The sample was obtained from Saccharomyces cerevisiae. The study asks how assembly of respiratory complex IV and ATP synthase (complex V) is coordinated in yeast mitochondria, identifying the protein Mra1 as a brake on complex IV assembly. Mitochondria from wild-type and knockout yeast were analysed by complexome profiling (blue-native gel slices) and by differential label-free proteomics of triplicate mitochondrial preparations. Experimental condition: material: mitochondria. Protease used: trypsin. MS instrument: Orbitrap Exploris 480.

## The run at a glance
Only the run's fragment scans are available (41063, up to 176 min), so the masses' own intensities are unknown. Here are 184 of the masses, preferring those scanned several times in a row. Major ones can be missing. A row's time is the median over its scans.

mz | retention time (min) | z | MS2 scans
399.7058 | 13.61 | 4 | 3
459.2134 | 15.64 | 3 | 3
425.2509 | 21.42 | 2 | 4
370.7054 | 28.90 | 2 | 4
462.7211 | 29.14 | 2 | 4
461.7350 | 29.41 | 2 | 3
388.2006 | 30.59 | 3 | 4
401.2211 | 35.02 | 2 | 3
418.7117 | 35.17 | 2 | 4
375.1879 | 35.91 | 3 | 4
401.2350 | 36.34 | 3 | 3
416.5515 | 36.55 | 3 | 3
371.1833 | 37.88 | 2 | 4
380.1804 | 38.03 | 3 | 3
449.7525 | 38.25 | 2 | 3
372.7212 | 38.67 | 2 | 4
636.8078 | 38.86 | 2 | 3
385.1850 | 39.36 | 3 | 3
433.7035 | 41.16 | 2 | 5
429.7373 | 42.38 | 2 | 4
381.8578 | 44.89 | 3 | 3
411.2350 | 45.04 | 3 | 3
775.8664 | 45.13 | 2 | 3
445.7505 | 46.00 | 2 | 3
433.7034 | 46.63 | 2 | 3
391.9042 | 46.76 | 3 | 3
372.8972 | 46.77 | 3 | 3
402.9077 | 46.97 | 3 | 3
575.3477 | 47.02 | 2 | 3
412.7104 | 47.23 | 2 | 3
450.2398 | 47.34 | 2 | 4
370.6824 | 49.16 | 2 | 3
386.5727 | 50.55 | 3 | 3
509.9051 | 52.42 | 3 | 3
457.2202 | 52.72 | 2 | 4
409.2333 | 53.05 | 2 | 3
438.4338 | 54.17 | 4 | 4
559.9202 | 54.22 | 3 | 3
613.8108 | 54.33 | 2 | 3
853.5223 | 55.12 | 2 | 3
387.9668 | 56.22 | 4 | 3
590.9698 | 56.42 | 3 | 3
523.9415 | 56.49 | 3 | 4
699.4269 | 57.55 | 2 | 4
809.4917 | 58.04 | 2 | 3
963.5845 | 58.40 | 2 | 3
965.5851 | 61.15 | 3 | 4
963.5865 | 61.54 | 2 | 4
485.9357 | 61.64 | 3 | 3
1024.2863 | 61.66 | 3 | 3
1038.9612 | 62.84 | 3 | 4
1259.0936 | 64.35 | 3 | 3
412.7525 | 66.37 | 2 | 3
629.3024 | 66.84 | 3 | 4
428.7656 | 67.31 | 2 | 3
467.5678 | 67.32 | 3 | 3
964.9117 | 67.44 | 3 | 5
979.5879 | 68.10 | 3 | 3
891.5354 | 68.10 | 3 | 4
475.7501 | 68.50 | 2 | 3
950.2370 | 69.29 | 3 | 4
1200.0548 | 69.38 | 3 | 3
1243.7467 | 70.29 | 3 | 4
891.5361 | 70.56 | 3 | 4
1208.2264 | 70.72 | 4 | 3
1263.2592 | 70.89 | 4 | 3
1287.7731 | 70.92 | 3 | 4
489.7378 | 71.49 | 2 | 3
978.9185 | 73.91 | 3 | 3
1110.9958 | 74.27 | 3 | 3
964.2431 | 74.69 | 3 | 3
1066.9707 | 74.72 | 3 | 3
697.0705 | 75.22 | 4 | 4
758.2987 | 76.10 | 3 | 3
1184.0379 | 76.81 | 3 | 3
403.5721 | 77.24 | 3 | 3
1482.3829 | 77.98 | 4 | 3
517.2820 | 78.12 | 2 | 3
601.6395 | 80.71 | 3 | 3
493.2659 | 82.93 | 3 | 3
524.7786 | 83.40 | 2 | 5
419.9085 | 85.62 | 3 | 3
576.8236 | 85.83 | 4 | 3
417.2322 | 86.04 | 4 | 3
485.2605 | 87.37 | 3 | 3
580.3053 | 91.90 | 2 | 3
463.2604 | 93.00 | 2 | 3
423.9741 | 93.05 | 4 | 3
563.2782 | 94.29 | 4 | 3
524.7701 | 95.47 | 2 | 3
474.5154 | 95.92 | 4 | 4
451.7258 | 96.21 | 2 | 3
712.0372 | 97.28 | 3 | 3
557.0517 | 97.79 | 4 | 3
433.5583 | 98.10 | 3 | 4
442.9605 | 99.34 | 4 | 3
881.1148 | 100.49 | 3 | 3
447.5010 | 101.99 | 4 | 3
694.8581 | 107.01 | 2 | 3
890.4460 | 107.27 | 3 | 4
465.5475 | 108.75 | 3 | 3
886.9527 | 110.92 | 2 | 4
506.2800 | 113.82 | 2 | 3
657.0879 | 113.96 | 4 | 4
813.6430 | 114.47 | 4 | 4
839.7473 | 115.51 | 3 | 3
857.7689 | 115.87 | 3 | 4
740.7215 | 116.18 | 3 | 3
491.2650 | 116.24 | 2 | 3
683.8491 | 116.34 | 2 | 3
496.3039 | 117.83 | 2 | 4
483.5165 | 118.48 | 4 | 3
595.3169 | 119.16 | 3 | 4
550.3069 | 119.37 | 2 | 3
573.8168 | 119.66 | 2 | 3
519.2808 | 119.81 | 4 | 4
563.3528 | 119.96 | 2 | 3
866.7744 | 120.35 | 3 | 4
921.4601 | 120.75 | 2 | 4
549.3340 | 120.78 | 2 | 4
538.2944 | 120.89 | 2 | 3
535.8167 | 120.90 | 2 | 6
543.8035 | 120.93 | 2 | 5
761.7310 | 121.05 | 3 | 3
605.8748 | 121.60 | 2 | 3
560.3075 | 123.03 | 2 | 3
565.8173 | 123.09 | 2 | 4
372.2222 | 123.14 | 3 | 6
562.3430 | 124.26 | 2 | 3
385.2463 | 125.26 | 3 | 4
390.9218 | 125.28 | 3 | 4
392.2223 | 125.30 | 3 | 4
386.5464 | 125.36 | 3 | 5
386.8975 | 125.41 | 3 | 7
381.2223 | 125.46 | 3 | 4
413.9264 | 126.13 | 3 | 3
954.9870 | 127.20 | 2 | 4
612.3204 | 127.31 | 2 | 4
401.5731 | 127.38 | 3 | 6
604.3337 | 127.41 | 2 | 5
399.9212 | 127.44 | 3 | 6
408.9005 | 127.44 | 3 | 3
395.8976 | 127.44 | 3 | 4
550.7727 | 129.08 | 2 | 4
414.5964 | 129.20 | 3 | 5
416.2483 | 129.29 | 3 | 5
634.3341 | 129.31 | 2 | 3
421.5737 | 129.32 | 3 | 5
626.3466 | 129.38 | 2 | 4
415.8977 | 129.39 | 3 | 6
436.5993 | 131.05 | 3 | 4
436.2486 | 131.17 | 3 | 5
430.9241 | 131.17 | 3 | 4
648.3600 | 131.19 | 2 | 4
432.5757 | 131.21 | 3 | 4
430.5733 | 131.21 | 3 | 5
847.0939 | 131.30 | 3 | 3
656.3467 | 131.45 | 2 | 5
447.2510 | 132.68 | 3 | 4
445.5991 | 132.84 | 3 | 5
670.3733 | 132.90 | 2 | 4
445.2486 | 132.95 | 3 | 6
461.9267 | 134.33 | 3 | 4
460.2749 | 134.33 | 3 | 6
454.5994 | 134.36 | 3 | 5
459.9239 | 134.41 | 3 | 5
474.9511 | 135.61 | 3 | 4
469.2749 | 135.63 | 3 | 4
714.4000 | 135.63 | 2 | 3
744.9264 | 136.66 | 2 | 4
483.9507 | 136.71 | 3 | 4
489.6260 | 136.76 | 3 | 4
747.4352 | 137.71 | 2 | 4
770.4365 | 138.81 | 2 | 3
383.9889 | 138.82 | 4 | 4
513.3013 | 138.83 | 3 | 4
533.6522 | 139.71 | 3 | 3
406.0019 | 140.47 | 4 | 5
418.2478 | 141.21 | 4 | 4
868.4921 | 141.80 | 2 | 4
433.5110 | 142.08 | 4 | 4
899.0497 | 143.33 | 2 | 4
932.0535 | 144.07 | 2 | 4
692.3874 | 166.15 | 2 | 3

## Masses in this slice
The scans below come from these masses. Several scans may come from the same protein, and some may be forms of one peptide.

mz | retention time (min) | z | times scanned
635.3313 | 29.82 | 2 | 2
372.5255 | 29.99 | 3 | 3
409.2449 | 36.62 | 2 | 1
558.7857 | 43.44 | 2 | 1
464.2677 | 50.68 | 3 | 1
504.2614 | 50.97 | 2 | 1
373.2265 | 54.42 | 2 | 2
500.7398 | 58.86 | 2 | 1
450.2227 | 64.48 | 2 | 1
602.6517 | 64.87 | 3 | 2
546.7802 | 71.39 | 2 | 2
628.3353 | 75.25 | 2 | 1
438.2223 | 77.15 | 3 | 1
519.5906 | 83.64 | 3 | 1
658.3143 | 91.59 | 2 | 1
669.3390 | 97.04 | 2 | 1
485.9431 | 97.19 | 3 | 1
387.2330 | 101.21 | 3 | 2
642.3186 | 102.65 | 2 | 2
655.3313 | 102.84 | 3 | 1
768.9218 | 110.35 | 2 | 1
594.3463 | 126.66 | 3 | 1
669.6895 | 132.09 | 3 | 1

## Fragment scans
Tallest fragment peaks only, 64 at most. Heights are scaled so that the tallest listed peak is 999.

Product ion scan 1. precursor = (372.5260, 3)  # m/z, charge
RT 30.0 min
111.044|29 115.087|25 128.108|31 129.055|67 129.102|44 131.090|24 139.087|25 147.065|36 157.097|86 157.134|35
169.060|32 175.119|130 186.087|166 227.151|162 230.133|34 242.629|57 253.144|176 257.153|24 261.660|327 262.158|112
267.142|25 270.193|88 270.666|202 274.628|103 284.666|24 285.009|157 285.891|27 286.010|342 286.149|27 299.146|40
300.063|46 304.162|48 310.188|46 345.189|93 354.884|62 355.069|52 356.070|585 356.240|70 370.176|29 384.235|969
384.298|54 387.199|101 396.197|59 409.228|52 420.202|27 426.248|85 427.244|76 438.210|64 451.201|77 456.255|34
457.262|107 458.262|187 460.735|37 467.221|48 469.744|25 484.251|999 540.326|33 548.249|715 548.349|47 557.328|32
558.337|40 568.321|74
Candidate: LRNPSPM[Oxidation]ER - high
Source protein: Meiotic sister-chromatid recombination protein 6, mitochondrial (MSC6, Q08818)
Identified fragments: {"484.25": "y4-CH4SO", "384.24": "b3", "548.25": "y4", "175.12": "y1", "274.63": "y4^2", "387.20": "y3-CH4SO", "270.19": "b2", "451.20": "y3", "568.32": "b5", "356.24": "a3", "242.63": "y4-CH4SO^2", "304.16": "y2", "540.33": "a5", "286.15": "y2-H2O", "284.67": "b5^2"}

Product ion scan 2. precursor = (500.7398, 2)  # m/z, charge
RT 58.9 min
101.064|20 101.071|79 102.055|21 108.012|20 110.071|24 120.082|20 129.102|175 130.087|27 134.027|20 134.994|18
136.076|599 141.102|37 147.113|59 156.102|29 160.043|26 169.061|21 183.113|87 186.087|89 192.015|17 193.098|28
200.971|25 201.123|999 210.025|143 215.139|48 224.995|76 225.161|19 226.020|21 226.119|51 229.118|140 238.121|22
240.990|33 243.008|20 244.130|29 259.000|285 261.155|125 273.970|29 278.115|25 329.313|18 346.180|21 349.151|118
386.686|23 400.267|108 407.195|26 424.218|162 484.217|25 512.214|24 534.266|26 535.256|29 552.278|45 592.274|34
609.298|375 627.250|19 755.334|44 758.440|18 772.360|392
Candidate: DLYGQYNK - high
Source protein: Meiotic sister-chromatid recombination protein 6, mitochondrial (MSC6, Q08818)
Identified fragments: {"201.12": "a2", "136.08": "imm(Y)", "772.36": "y6", "609.30": "y5", "129.10": "y1-H2O", "424.22": "y3", "229.12": "b2", "261.16": "y2", "349.15": "internal YGQ", "186.09": "internal GQ", "101.07": "imm(Q)", "147.11": "y1", "552.28": "y4", "755.33": "y6-NH3", "592.27": "y5-NH3", "244.13": "y2-NH3", "535.26": "y4-NH3", "130.09": "y1-NH3", "407.20": "y3-NH3", "534.27": "y4-H2O", "278.12": "internal YN", "512.21": "internal YGQY", "386.69": "y6^2"}

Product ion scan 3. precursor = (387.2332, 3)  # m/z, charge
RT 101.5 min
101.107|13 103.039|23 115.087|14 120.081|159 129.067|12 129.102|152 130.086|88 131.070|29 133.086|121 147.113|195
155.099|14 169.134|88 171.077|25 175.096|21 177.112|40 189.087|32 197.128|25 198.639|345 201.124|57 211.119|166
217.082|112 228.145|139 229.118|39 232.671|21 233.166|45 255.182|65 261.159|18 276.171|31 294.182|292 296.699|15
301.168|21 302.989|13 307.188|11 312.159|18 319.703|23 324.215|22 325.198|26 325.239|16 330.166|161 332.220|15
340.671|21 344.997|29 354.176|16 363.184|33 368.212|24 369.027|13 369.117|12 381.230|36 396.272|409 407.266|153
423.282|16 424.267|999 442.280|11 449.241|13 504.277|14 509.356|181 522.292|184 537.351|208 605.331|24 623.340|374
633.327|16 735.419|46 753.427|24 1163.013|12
Candidate: ARPVITDLFK - high
Source protein: Rotenone-insensitive NADH-ubiquinone oxidoreductase, mitochondrial (NDI1, P32340)
Identified fragments: {"424.27": "b4", "396.27": "a4", "623.34": "y5", "294.18": "y2", "537.35": "b5", "147.11": "y1", "522.29": "y4", "509.36": "a5", "211.12": "b2-NH3", "330.17": "internal ITD", "120.08": "imm(F)", "407.27": "y3", "129.10": "y1-H2O", "228.15": "b2", "217.08": "internal TD", "130.09": "y1-NH3", "169.13": "internal PV-CO", "201.12": "internal DL-CO", "735.42": "b7-H2O", "233.17": "internal LF-CO", "229.12": "internal DL", "381.23": "prec-H2O^3", "189.09": "internal TD-CO", "276.17": "y2-H2O", "325.20": "b3", "197.13": "internal PV", "368.21": "b7-H2O^2", "605.33": "y5-H2O", "753.43": "b7", "319.70": "b6^2", "261.16": "internal LF", "504.28": "y4-H2O", "101.11": "imm(K)", "307.19": "b3-H2O"}

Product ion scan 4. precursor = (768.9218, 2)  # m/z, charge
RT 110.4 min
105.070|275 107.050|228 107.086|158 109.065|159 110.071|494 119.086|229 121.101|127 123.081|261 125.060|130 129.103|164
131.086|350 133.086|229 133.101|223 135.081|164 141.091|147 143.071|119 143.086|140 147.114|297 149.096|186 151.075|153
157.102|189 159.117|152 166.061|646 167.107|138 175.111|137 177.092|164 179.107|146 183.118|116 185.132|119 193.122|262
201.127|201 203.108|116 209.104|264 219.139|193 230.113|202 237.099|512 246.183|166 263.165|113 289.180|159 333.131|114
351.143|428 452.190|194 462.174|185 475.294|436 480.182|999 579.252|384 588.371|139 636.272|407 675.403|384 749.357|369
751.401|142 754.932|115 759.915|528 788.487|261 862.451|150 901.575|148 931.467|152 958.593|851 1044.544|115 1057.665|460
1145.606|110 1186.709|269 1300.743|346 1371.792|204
Candidate: [Formyl]-HANEVGLLSITQVK - fairly high
Source protein: MICOS complex subunit MIC60 (MIC60, P36112)
Identified fragments: {"480.18": "b4", "958.59": "y9", "166.06": "b1", "759.92": "prec-H2O^2", "237.10": "b2", "110.07": "imm(H)", "1057.67": "y10", "475.29": "y4", "351.14": "b3", "636.27": "b6", "579.25": "b5", "675.40": "y6", "749.36": "b7", "1300.74": "y12", "147.11": "y1", "1186.71": "y11", "209.10": "a2", "788.49": "y7", "1371.79": "y13", "230.11": "internal TQ", "452.19": "a4", "462.17": "b4-H2O", "246.18": "y2", "129.10": "y1-H2O", "931.47": "b9-H2O", "862.45": "b8", "901.58": "y8", "588.37": "y5", "1044.54": "b10-H2O", "333.13": "b3-H2O", "1145.61": "b11-H2O"}

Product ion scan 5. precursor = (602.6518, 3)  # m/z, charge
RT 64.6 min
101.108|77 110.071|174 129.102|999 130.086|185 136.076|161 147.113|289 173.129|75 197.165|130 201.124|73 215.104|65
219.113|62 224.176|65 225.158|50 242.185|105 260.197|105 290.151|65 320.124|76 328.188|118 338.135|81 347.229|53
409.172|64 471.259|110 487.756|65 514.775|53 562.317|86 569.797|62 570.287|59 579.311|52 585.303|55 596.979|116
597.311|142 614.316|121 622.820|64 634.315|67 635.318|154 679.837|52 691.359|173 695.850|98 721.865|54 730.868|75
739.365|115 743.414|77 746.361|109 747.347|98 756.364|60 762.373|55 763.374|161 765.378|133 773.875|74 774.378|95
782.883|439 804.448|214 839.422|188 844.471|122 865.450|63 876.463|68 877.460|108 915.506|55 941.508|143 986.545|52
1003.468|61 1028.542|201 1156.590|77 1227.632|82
Candidate: KLSSYAQSHLENTSIK - high
Source protein: Rotenone-insensitive NADH-ubiquinone oxidoreductase, mitochondrial (NDI1, P32340)
Identified fragments: {"129.10": "y1-H2O", "782.88": "y14^2", "147.11": "y1", "804.45": "y7", "1028.54": "y9", "839.42": "y15^2", "130.09": "y1-NH3", "110.07": "imm(H)", "691.36": "y6", "136.08": "imm(Y)", "941.51": "y8", "597.31": "prec-NH3^3 13C", "765.38": "b14-NH3^2", "614.32": "y11^2", "596.98": "prec-NH3^3", "739.37": "y13^2", "471.26": "y8^2", "242.19": "b2", "260.20": "y2", "695.85": "y12^2", "774.38": "y14-NH3^2", "562.32": "y5", "1227.63": "y11", "338.14": "internal SSY", "1156.59": "y10", "101.11": "a1", "320.12": "internal SSY-H2O", "730.87": "y13-NH3^2", "173.13": "internal LS-CO", "773.88": "b14^2", "201.12": "internal LS", "224.18": "b2-H2O", "409.17": "internal SSYA", "622.82": "b11^2", "865.45": "b8", "569.80": "y10-H2O^2", "570.29": "y10-NH3^2", "347.23": "y3", "514.78": "y9^2", "679.84": "b12^2", "579.31": "b5", "225.16": "b2-NH3"}

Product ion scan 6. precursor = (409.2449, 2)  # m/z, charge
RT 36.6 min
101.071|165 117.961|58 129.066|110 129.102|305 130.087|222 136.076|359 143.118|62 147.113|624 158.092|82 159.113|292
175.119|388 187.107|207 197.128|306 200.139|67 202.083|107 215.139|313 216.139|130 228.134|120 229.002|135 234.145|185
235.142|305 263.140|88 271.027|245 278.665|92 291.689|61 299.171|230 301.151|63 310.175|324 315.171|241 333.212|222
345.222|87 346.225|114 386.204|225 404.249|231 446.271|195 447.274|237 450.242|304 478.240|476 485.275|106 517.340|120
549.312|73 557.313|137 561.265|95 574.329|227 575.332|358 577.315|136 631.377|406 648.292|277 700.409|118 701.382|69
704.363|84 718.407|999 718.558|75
Candidate: VSNLAVSK - fairly high
Source protein: Meiotic sister-chromatid recombination protein 6, mitochondrial (MSC6, Q08818)
Identified fragments: {"718.41": "y7", "147.11": "y1", "631.38": "y6", "129.10": "y1-H2O", "159.11": "a2", "404.25": "y4", "299.17": "internal NLA", "386.20": "internal SNLA", "130.09": "y1-NH3", "333.21": "y3", "187.11": "b2", "234.15": "y2", "517.34": "y5", "485.28": "b5", "701.38": "y7-NH3", "301.15": "b3"}

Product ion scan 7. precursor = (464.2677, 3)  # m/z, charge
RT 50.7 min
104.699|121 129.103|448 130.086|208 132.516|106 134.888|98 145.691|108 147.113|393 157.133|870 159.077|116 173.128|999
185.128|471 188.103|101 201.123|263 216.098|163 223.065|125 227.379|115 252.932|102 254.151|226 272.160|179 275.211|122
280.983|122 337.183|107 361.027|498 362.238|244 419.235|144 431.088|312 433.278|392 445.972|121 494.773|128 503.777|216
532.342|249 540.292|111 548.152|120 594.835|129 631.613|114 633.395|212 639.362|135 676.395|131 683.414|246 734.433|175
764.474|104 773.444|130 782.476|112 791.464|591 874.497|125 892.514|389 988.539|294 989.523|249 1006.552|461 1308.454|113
Candidate: LASINTGTTVASKK - high
Source protein: MICOS complex subunit MIC60 (MIC60, P36112)
Identified fragments: {"173.13": "internal SI-CO", "157.13": "a2", "791.46": "y8", "185.13": "b2", "1006.55": "y10", "129.10": "y1-H2O", "147.11": "y1", "433.28": "y4", "892.51": "y9", "988.54": "y10-H2O", "201.12": "internal SI", "989.52": "y10-NH3", "532.34": "y5", "362.24": "y3", "254.15": "b3-H2O", "503.78": "y10^2", "633.40": "y6", "130.09": "y1-NH3", "272.16": "b3", "734.43": "y7", "216.10": "internal NT", "639.36": "y13^2", "773.44": "y8-H2O", "594.84": "y12-H2O^2", "494.77": "y10-H2O^2", "874.50": "y9-H2O", "275.21": "y2", "159.08": "internal AS", "188.10": "internal NT-CO"}

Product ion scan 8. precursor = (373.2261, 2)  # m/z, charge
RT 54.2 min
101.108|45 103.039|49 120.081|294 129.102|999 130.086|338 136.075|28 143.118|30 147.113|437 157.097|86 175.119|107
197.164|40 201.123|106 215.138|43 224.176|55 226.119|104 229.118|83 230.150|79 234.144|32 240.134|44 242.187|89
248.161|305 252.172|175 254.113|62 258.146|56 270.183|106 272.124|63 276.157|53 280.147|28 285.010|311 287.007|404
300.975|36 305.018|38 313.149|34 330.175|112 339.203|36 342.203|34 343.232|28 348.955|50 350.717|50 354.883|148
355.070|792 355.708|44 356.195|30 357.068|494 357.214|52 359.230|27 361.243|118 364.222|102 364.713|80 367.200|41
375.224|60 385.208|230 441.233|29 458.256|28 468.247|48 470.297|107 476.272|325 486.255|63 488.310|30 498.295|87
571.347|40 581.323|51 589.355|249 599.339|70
Candidate: VGDILTK - fairly high
Source protein: Malate synthase 1 (MLS1, P30952) (or a close relative)
Identified fragments: {"129.10": "a2", "147.11": "y1", "130.09": "y1-NH3", "248.16": "y2", "589.36": "y5", "385.21": "b4", "361.24": "y3", "470.30": "a5", "201.12": "internal DI-CO", "364.22": "prec-H2O^2", "498.30": "b5", "157.10": "b2", "229.12": "internal DI", "364.71": "prec-NH3^2", "230.15": "y2-H2O", "599.34": "b6", "272.12": "b3", "254.11": "b3-H2O", "357.21": "a4", "101.11": "imm(K)", "215.14": "internal LT", "367.20": "b4-H2O", "571.35": "y5-H2O", "342.20": "internal DIL", "343.23": "y3-H2O"}

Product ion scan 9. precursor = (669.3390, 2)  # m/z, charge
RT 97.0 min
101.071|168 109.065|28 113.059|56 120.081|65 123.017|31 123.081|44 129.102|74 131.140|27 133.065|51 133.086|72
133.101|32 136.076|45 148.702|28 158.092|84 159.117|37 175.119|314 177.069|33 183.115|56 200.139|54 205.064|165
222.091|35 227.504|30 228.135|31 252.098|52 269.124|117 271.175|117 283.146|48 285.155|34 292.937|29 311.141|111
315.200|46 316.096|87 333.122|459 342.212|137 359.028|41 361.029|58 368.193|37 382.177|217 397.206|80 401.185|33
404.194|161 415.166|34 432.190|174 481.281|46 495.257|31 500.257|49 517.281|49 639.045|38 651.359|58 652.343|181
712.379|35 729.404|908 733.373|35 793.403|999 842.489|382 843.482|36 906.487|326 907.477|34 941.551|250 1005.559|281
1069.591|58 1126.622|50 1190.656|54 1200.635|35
Candidate: M[Oxidation]GQVLPFNM[Oxidation]IR - high
Source protein: Meiotic sister-chromatid recombination protein 6, mitochondrial (MSC6, Q08818)
Identified fragments: {"793.40": "y6", "729.40": "y6-CH4SO", "333.12": "b3", "842.49": "y7-CH4SO", "906.49": "y7", "175.12": "y1", "1005.56": "y8", "941.55": "y8-CH4SO", "432.19": "b4", "101.07": "imm(Q)", "205.06": "b2", "404.19": "a4", "271.18": "y2-NH3", "269.12": "b3-CH4SO", "316.10": "b3-NH3", "158.09": "y1-NH3", "397.21": "y6^2", "120.08": "imm(F)", "200.14": "internal QV-CO", "368.19": "b4-CH4SO", "285.16": "internal GQV", "415.17": "b4-NH3", "177.07": "a2", "228.14": "internal QV"}

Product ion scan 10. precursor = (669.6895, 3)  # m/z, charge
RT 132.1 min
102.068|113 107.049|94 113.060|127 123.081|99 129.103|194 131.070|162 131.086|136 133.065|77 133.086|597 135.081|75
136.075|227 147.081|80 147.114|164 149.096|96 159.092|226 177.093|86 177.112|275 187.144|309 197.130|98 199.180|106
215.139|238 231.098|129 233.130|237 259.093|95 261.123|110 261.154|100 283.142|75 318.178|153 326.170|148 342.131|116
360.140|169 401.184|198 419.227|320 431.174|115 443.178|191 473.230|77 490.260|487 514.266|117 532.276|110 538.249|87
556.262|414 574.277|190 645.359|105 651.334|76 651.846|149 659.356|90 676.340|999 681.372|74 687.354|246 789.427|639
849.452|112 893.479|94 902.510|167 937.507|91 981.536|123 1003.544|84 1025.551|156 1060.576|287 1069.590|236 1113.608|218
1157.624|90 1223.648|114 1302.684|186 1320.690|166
Candidate: ITEETIPYGTLIWATGNK - fairly high
Source protein: Rotenone-insensitive NADH-ubiquinone oxidoreductase, mitochondrial (NDI1, P32340)
Identified fragments: {"676.34": "y6", "789.43": "y7", "490.26": "y5", "556.26": "b5-H2O", "419.23": "y4", "187.14": "a2", "1060.58": "y10", "687.35": "b6", "215.14": "b2", "233.13": "internal PY-CO", "136.08": "imm(Y)", "159.09": "imm(W)", "129.10": "y1-H2O", "574.28": "b5", "1302.68": "y12-H2O", "360.14": "internal TEE", "902.51": "y8", "1320.69": "y12", "147.11": "y1", "318.18": "y3", "651.85": "y12-H2O^2", "326.17": "b3-H2O", "231.10": "internal TE", "342.13": "internal TEE-H2O", "1223.65": "y11", "261.12": "internal PY", "532.28": "internal PYGTL", "645.36": "internal PYGTLI", "261.15": "y2", "197.13": "b2-H2O", "259.09": "internal EE", "1003.54": "y9", "473.23": "b4"}

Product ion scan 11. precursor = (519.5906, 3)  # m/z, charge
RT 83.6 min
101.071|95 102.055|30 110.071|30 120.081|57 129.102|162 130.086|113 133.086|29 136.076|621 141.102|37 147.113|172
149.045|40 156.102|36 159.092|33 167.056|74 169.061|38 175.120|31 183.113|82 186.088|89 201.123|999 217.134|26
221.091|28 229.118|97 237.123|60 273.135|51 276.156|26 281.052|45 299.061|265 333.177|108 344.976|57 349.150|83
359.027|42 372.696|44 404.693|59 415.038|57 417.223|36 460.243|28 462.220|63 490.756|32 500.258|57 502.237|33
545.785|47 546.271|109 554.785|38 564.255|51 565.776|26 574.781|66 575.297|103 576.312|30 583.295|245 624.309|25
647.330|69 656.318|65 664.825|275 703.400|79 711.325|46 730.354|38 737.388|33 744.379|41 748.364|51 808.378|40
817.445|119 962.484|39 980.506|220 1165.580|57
Against scan 2, the neutral mass is about 556.28 Da heavier. Recurring here: scan 2's b2 and y1. Moved by the same mass, divided by the ion's charge: that scan's y2 to 817.45 (y7 here), y3 to 980.51 (y8 here), y5 to 1165.58 (y10 here), y6^2 to 664.83 (y11^2 here).
Candidate: DLYGQYNKLEGEK - high
Source protein: Meiotic sister-chromatid recombination protein 6, mitochondrial (MSC6, Q08818)
Identified fragments: {"201.12": "a2", "136.08": "imm(Y)", "664.83": "y11^2", "583.30": "y10^2", "980.51": "y8", "147.11": "y1", "129.10": "y1-H2O", "817.45": "y7", "130.09": "y1-NH3", "546.27": "y9-NH3^2", "333.18": "y3", "575.30": "y5", "229.12": "b2", "101.07": "imm(Q)", "186.09": "internal GQ", "349.15": "internal YGQ", "703.40": "y6", "574.78": "y10-NH3^2", "656.32": "y11-NH3^2", "462.22": "y4", "1165.58": "y10", "545.79": "y9-H2O^2", "962.48": "y8-H2O", "554.79": "y9^2", "490.76": "y8^2", "102.06": "imm(E)", "221.09": "internal YG", "276.16": "y2"}

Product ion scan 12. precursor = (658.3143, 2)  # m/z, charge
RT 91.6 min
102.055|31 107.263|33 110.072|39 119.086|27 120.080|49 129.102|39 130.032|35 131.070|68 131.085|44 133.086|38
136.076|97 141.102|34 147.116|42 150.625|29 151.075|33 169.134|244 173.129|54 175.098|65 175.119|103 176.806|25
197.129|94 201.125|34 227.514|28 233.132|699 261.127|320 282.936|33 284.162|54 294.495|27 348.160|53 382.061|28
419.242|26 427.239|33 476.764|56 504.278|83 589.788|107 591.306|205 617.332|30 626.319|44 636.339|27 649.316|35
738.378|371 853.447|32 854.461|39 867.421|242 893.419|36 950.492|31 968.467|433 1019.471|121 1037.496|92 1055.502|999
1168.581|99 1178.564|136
Candidate: M[Oxidation]LSTEFSSLER - high
Source protein: Meiotic sister-chromatid recombination protein 6, mitochondrial (MSC6, Q08818)
Identified fragments: {"1055.50": "y9", "233.13": "a2", "968.47": "y8", "738.38": "y6", "261.13": "b2", "867.42": "y7", "591.31": "y5", "175.12": "y1", "1168.58": "y10", "197.13": "b2-CH4SO", "1037.50": "y9-H2O", "504.28": "y4", "284.16": "b3-CH4SO", "173.13": "internal LS-CO", "348.16": "b3", "120.08": "imm(F)", "626.32": "prec-CH4SO^2", "649.32": "prec-H2O^2", "201.13": "internal LS", "102.06": "imm(E)"}

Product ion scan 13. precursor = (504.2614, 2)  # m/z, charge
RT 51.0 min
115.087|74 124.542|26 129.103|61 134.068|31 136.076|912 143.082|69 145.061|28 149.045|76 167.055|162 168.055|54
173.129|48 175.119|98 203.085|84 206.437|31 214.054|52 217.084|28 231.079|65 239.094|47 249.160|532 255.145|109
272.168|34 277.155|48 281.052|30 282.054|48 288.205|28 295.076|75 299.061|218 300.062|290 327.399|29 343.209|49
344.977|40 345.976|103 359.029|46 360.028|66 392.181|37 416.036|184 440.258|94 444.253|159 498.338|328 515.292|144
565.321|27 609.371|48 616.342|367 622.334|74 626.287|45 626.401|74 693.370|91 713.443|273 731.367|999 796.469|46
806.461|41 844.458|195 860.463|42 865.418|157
Candidate: YLDTATAPR - high
Source protein: Cytochrome b-c1 complex subunit 6, mitochondrial (QCR6, P00127)
Identified fragments: {"731.37": "y7", "136.08": "imm(Y)", "249.16": "a2", "616.34": "y6", "844.46": "y8", "444.25": "y4", "515.29": "y5", "255.15": "y2-NH3", "175.12": "y1", "343.21": "y3", "277.16": "b2", "392.18": "b3", "272.17": "y2"}

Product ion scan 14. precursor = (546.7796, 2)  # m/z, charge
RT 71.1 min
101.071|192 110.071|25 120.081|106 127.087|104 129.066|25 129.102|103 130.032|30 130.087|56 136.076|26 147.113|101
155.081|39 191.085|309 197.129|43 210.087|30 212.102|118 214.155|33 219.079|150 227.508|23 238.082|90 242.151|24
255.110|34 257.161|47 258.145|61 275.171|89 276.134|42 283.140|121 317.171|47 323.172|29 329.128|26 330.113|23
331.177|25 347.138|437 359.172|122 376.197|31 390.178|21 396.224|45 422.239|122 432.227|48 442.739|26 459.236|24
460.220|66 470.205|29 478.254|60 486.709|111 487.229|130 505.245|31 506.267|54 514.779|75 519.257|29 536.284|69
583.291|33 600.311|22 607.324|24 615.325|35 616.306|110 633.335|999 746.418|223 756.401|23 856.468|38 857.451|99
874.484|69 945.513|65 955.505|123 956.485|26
Candidate: M[Oxidation]AQIPNFQK - high
Source protein: Rotenone-insensitive NADH-ubiquinone oxidoreductase, mitochondrial (NDI1, P32340)
Identified fragments: {"633.34": "y5", "347.14": "b3", "191.09": "a2", "746.42": "y6", "101.07": "imm(Q)", "219.08": "b2", "487.23": "internal PNFQ", "422.24": "y3", "359.17": "internal PNF", "283.14": "b3-CH4SO", "212.10": "internal PN", "616.31": "y5-NH3", "120.08": "imm(F)", "129.10": "y1-H2O", "147.11": "y1", "857.45": "y7-NH3", "275.17": "y2", "514.78": "prec-CH4SO^2", "536.28": "y4", "874.48": "y7", "460.22": "b4", "945.51": "y8", "258.15": "y2-NH3", "130.09": "y1-NH3", "432.23": "a4", "257.16": "y2-H2O", "317.17": "y5^2", "396.22": "b4-CH4SO", "276.13": "internal FQ", "155.08": "b2-CH4SO", "214.16": "internal QI-CO", "519.26": "y4-NH3", "329.13": "b3-H2O", "607.32": "b6-CH4SO", "242.15": "internal QI", "330.11": "b3-NH3", "390.18": "internal NFQ"}

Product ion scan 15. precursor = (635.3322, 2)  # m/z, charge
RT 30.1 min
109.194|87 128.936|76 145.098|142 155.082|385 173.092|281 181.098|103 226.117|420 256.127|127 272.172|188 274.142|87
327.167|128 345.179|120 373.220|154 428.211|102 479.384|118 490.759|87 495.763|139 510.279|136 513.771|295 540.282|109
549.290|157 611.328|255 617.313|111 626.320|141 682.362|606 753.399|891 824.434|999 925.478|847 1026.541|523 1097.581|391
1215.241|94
Candidate: ATATTAAATHTPR - high
Source protein: Succinate dehydrogenase [ubiquinone] iron-sulfur subunit, mitochondrial (SDH2, P21801)
Identified fragments: {"824.43": "y8", "753.40": "y7", "925.48": "y9", "682.36": "y6", "1026.54": "y10", "226.12": "b3-H2O", "1097.58": "y11", "155.08": "b2-H2O", "513.77": "y10^2", "173.09": "b2", "611.33": "y5", "272.17": "y2", "549.29": "y11^2", "373.22": "y3", "145.10": "a2", "626.32": "prec-H2O^2", "510.28": "y4", "327.17": "b4-H2O", "256.13": "internal TAT-H2O", "345.18": "b4", "540.28": "y11-H2O^2", "428.21": "b5-H2O", "274.14": "internal TAT"}

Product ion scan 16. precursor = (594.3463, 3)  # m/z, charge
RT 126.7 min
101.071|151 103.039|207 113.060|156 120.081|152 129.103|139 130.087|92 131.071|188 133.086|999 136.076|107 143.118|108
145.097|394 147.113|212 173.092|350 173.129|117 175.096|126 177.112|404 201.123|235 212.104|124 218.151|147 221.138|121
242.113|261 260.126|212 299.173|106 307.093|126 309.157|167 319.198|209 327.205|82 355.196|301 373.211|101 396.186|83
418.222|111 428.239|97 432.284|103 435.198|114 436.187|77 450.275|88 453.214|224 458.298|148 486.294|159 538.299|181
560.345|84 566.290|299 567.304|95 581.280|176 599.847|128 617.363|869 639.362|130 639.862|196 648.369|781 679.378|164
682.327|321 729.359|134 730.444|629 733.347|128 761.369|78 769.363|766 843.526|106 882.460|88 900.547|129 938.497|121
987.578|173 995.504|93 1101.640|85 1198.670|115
Candidate: TASLLPPNSGILGQLTAK - high
Source protein: MICOS complex subunit MIC60 (MIC60, P36112)
Identified fragments: {"617.36": "y6", "648.37": "y13^2", "730.44": "y7", "145.10": "a2", "173.09": "b2", "355.20": "b4-H2O", "242.11": "b3-H2O", "201.12": "y2-NH3", "453.21": "internal PPNSG", "260.13": "b3", "147.11": "y1", "319.20": "y3", "639.86": "y13-NH3^2", "987.58": "y10", "309.16": "internal PPN", "486.29": "b5", "101.07": "imm(Q)", "458.30": "a5", "218.15": "y2", "129.10": "y1-H2O", "639.36": "y13-H2O^2", "900.55": "y9", "599.85": "y12^2", "212.10": "internal PN", "938.50": "b10", "1198.67": "y12", "843.53": "y8", "299.17": "internal LGQ", "432.28": "y4", "373.21": "b4", "130.09": "y1-NH3", "1101.64": "y11", "560.35": "y5", "396.19": "internal PPNS"}

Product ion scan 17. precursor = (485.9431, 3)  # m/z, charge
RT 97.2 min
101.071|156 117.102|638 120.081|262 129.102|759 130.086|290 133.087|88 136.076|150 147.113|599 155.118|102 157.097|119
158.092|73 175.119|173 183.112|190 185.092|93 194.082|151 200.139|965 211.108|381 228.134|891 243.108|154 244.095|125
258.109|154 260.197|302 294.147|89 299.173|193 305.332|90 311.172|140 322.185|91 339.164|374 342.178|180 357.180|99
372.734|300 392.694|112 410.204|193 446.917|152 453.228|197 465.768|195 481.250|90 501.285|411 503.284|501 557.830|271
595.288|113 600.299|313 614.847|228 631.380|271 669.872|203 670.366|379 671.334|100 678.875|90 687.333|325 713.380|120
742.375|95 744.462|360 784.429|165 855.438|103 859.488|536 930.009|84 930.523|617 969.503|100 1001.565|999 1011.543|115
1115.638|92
Candidate: VQNLAADLKNELK - high
Source protein: Meiotic sister-chromatid recombination protein 6, mitochondrial (MSC6, Q08818)
Identified fragments: {"1001.57": "y9", "200.14": "a2", "228.13": "b2", "129.10": "y1-H2O", "930.52": "y8", "147.11": "y1", "859.49": "y7", "503.28": "y4", "501.29": "y9^2", "211.11": "b2-NH3", "670.37": "y12-NH3^2", "744.46": "y6", "260.20": "y2", "372.73": "y6^2", "130.09": "y1-NH3", "631.38": "y5", "557.83": "y10^2", "614.85": "y11^2", "669.87": "y12-H2O^2", "465.77": "y8^2", "299.17": "internal NLA", "342.18": "b3", "101.07": "imm(Q)", "243.11": "internal QN", "258.11": "internal AAD", "244.10": "internal NE", "357.18": "internal NEL", "678.88": "y12^2"}

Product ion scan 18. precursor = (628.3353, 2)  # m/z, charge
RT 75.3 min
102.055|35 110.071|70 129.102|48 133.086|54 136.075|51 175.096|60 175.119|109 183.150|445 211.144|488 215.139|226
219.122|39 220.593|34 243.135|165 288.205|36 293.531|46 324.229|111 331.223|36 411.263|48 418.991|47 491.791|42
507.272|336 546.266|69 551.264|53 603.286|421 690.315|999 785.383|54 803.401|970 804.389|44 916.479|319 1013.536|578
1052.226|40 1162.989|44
Candidate: LEPLLSGGGQER - high
Source protein: Cysteine desulfurase, mitochondrial (NFS1, P25374)
Identified fragments: {"690.32": "y7", "803.40": "y8", "1013.54": "y10", "211.14": "internal PL", "183.15": "internal PL-CO", "603.29": "y6", "507.27": "y10^2", "916.48": "y9", "215.14": "a2", "243.14": "b2", "324.23": "internal PLL", "175.12": "y1", "546.27": "y5", "785.38": "y8-H2O", "411.26": "internal PLLS", "102.06": "imm(E)"}

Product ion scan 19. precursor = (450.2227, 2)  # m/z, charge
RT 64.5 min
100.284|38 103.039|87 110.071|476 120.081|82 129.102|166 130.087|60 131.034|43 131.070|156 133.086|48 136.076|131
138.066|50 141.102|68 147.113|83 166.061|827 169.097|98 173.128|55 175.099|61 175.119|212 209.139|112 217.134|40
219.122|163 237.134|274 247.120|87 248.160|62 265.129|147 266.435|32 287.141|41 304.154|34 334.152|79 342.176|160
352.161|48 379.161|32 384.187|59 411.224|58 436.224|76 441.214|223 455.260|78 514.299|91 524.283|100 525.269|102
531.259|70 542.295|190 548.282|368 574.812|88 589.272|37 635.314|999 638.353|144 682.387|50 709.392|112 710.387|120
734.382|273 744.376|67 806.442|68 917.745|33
Candidate: [Formyl]-HVSPFER - fairly high
Source protein: Meiotic sister-chromatid recombination protein 6, mitochondrial (MSC6, Q08818)
Identified fragments: {"635.31": "y5", "166.06": "b1", "110.07": "imm(H)", "548.28": "y4", "237.13": "a2", "734.38": "y6", "441.21": "prec-H2O^2", "175.12": "y1", "265.13": "b2", "247.12": "b2-H2O", "120.08": "imm(F)", "334.15": "b3-H2O", "531.26": "y4-NH3", "138.07": "a1", "352.16": "b3"}

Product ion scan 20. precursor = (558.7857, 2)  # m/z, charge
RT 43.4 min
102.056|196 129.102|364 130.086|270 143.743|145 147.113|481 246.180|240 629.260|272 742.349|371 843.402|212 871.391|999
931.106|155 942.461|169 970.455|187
Candidate: [Formyl]-SNRENIEVK - medium or S[Formyl]NRENIEVK - very low
Source protein: MICOS complex subunit MIC60 (MIC60, P36112), if the peptide is right
Identified fragments for the leading candidate: {"871.39": "b7", "147.11": "y1", "742.35": "b6", "129.10": "y1-H2O", "629.26": "b5", "130.09": "y1-NH3", "246.18": "y2", "102.06": "imm(E)", "970.46": "b8", "942.46": "a8"}

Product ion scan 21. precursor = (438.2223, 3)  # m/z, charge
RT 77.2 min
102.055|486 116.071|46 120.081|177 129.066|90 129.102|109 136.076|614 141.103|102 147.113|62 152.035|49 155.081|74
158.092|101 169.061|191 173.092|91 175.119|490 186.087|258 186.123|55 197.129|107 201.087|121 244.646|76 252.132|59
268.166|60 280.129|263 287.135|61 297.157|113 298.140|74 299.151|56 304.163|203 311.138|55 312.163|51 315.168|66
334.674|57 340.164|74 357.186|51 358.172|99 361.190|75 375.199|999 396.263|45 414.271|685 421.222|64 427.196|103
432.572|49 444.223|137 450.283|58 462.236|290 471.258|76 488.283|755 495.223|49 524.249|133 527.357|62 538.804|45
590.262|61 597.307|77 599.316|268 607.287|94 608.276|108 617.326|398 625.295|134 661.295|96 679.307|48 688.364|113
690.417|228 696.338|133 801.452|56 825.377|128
Candidate: [Carbamidomethyl]-EKFYAELAER - low or EK[Carbamidomethyl]FYAELAER - very low or E[Carbamidomethyl]KFYAELAER - very low
Source protein: Cytochrome c oxidase subunit 9, mitochondrial (COX9, P07255), if the peptide is right
Identified fragments for the leading candidate: {"375.20": "y3", "488.28": "y4", "136.08": "imm(Y)", "175.12": "y1", "102.06": "imm(E)", "617.33": "y5", "462.24": "b3", "599.32": "y5-H2O", "304.16": "y2", "120.08": "imm(F)", "444.22": "b3-H2O", "625.30": "b4", "696.34": "b5", "825.38": "b6", "201.09": "internal AE", "688.36": "y6", "297.16": "b2-H2O", "608.28": "b4-NH3", "158.09": "y1-NH3", "358.17": "y3-NH3", "607.29": "b4-H2O", "173.09": "internal AE-CO", "597.31": "a4", "244.65": "y4^2", "471.26": "y4-NH3", "298.14": "b2-NH3", "340.16": "b5-NH3^2", "315.17": "b2", "287.14": "y2-NH3", "311.14": "internal FY", "357.19": "y3-H2O", "679.31": "b5-NH3"}

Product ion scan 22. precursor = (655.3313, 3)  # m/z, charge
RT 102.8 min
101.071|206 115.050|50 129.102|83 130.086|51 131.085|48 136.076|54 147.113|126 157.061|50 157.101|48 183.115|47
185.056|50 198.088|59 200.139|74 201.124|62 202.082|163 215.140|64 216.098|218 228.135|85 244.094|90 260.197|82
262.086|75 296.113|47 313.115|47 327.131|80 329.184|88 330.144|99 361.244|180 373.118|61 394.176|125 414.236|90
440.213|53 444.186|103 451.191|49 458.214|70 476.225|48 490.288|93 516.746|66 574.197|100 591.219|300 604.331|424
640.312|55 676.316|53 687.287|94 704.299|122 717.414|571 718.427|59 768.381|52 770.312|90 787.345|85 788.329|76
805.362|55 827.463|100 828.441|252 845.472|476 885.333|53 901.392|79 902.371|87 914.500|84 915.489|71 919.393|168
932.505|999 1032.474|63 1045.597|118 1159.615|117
Candidate: SNQNM[Oxidation]LTNLSQLNETLK - high
Source protein: MICOS complex subunit MIC60 (MIC60, P36112)
Identified fragments: {"932.51": "y8", "717.41": "y6", "845.47": "y7", "604.33": "y5", "591.22": "b5", "828.44": "y7-NH3", "216.10": "internal TN", "101.07": "imm(Q)", "361.24": "y3", "919.39": "b8", "202.08": "b2", "147.11": "y1", "704.30": "b6", "1045.60": "y9", "444.19": "b4", "574.20": "b5-NH3", "827.46": "y7-H2O", "330.14": "b3", "490.29": "y4", "414.24": "y7-H2O^2", "244.09": "internal NE", "329.18": "internal LTN", "902.37": "b8-NH3", "787.35": "b7-H2O", "228.14": "internal NL", "914.50": "y8-H2O", "129.10": "y1-H2O", "260.20": "y2", "901.39": "b8-H2O", "788.33": "b7-NH3", "262.09": "internal NM[Oxidation]", "200.14": "internal NL-CO", "215.14": "internal LT", "1032.47": "b9", "201.12": "internal LS", "198.09": "internal TN-H2O", "130.09": "y1-NH3", "185.06": "b2-NH3", "313.12": "b3-NH3"}

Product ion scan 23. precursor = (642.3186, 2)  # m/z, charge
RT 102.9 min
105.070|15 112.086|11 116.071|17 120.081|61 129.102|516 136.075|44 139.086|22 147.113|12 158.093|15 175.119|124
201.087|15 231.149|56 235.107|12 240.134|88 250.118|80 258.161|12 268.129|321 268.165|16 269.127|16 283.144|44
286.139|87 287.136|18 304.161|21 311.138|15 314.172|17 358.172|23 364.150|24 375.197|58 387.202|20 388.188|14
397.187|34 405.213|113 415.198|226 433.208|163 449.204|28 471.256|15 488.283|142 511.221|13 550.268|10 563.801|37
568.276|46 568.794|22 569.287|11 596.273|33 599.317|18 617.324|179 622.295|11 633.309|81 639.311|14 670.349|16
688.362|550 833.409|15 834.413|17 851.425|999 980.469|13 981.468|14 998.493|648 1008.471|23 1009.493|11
Candidate: [Formyl]-EKFYAELAER - fairly high
Source protein: Cytochrome c oxidase subunit 9, mitochondrial (COX9, P07255)
Identified fragments: {"851.43": "y7", "998.49": "y8", "688.36": "y6", "268.13": "b2-H2O", "415.20": "b3-H2O", "617.32": "y5", "433.21": "b3", "488.28": "y4", "175.12": "y1", "405.21": "a3", "286.14": "b2", "633.31": "prec-H2O^2", "120.08": "imm(F)", "375.20": "y3", "568.28": "a4", "136.08": "imm(Y)", "283.14": "internal FY-CO", "563.80": "y9^2", "596.27": "b4", "364.15": "internal YAE", "358.17": "y3-NH3", "304.16": "y2", "287.14": "y2-NH3", "599.32": "y5-H2O", "314.17": "internal AEL", "670.35": "y6-H2O", "311.14": "internal FY", "201.09": "internal AE", "158.09": "y1-NH3", "471.26": "y4-NH3", "833.41": "y7-H2O", "981.47": "y8-NH3", "980.47": "b8", "511.22": "internal FYAE", "235.11": "internal YA", "112.09": "imm(R-NH3)"}

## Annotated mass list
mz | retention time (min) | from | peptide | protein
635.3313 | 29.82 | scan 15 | ATATTAAATHTPR | SDH2
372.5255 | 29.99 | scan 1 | LRNPSPM[Oxidation]ER | MSC6
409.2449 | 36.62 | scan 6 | VSNLAVSK | MSC6
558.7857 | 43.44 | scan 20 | [Formyl]-SNRENIEVK (uncertain) | MIC60, if the peptide is right
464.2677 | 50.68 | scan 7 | LASINTGTTVASKK | MIC60
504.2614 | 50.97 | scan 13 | YLDTATAPR | QCR6
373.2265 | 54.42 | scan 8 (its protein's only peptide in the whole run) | VGDILTK | MLS1 (or a close relative) (rests on one peptide)
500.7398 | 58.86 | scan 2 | DLYGQYNK | MSC6
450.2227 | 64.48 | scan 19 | [Formyl]-HVSPFER | MSC6
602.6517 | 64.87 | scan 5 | KLSSYAQSHLENTSIK | NDI1
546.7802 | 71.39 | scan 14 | M[Oxidation]AQIPNFQK | NDI1
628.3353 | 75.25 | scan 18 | LEPLLSGGGQER | NFS1
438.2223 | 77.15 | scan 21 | [Carbamidomethyl]-EKFYAELAER (only a guess) | COX9, if the peptide is right
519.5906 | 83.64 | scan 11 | DLYGQYNKLEGEK | MSC6
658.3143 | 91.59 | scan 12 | M[Oxidation]LSTEFSSLER | MSC6
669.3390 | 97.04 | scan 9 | M[Oxidation]GQVLPFNM[Oxidation]IR | MSC6
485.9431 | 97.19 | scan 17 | VQNLAADLKNELK | MSC6
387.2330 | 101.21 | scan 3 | ARPVITDLFK | NDI1
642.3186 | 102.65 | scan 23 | [Formyl]-EKFYAELAER | COX9
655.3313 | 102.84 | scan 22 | SNQNM[Oxidation]LTNLSQLNETLK | MIC60
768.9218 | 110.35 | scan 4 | [Formyl]-HANEVGLLSITQVK | MIC60
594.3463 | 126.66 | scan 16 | TASLLPPNSGILGQLTAK | MIC60
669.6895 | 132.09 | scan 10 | ITEETIPYGTLIWATGNK | NDI1

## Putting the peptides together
- Scans 1, 2, 6, 9, 11, 12, 17 and 19: 8 peptides of Meiotic sister-chromatid recombination protein 6, mitochondrial (MSC6, Q08818). These scans cover residues 50-69, 93-101, 222-232, 234-244, 282-294 and 626-633 of its 692 residues.
- Scans 3, 5, 10 and 14: 4 peptides of Rotenone-insensitive NADH-ubiquinone oxidoreductase, mitochondrial (NDI1, P32340). These scans cover residues 284-299, 325-352 and 410-418 of its 513 residues.
- Scans 4, 7, 16 and 22: 4 peptides of MICOS complex subunit MIC60 (MIC60, P36112). These scans cover residues 17-30, 178-194, 265-278 and 443-460 of its 540 residues. Scan 20 may belong here too.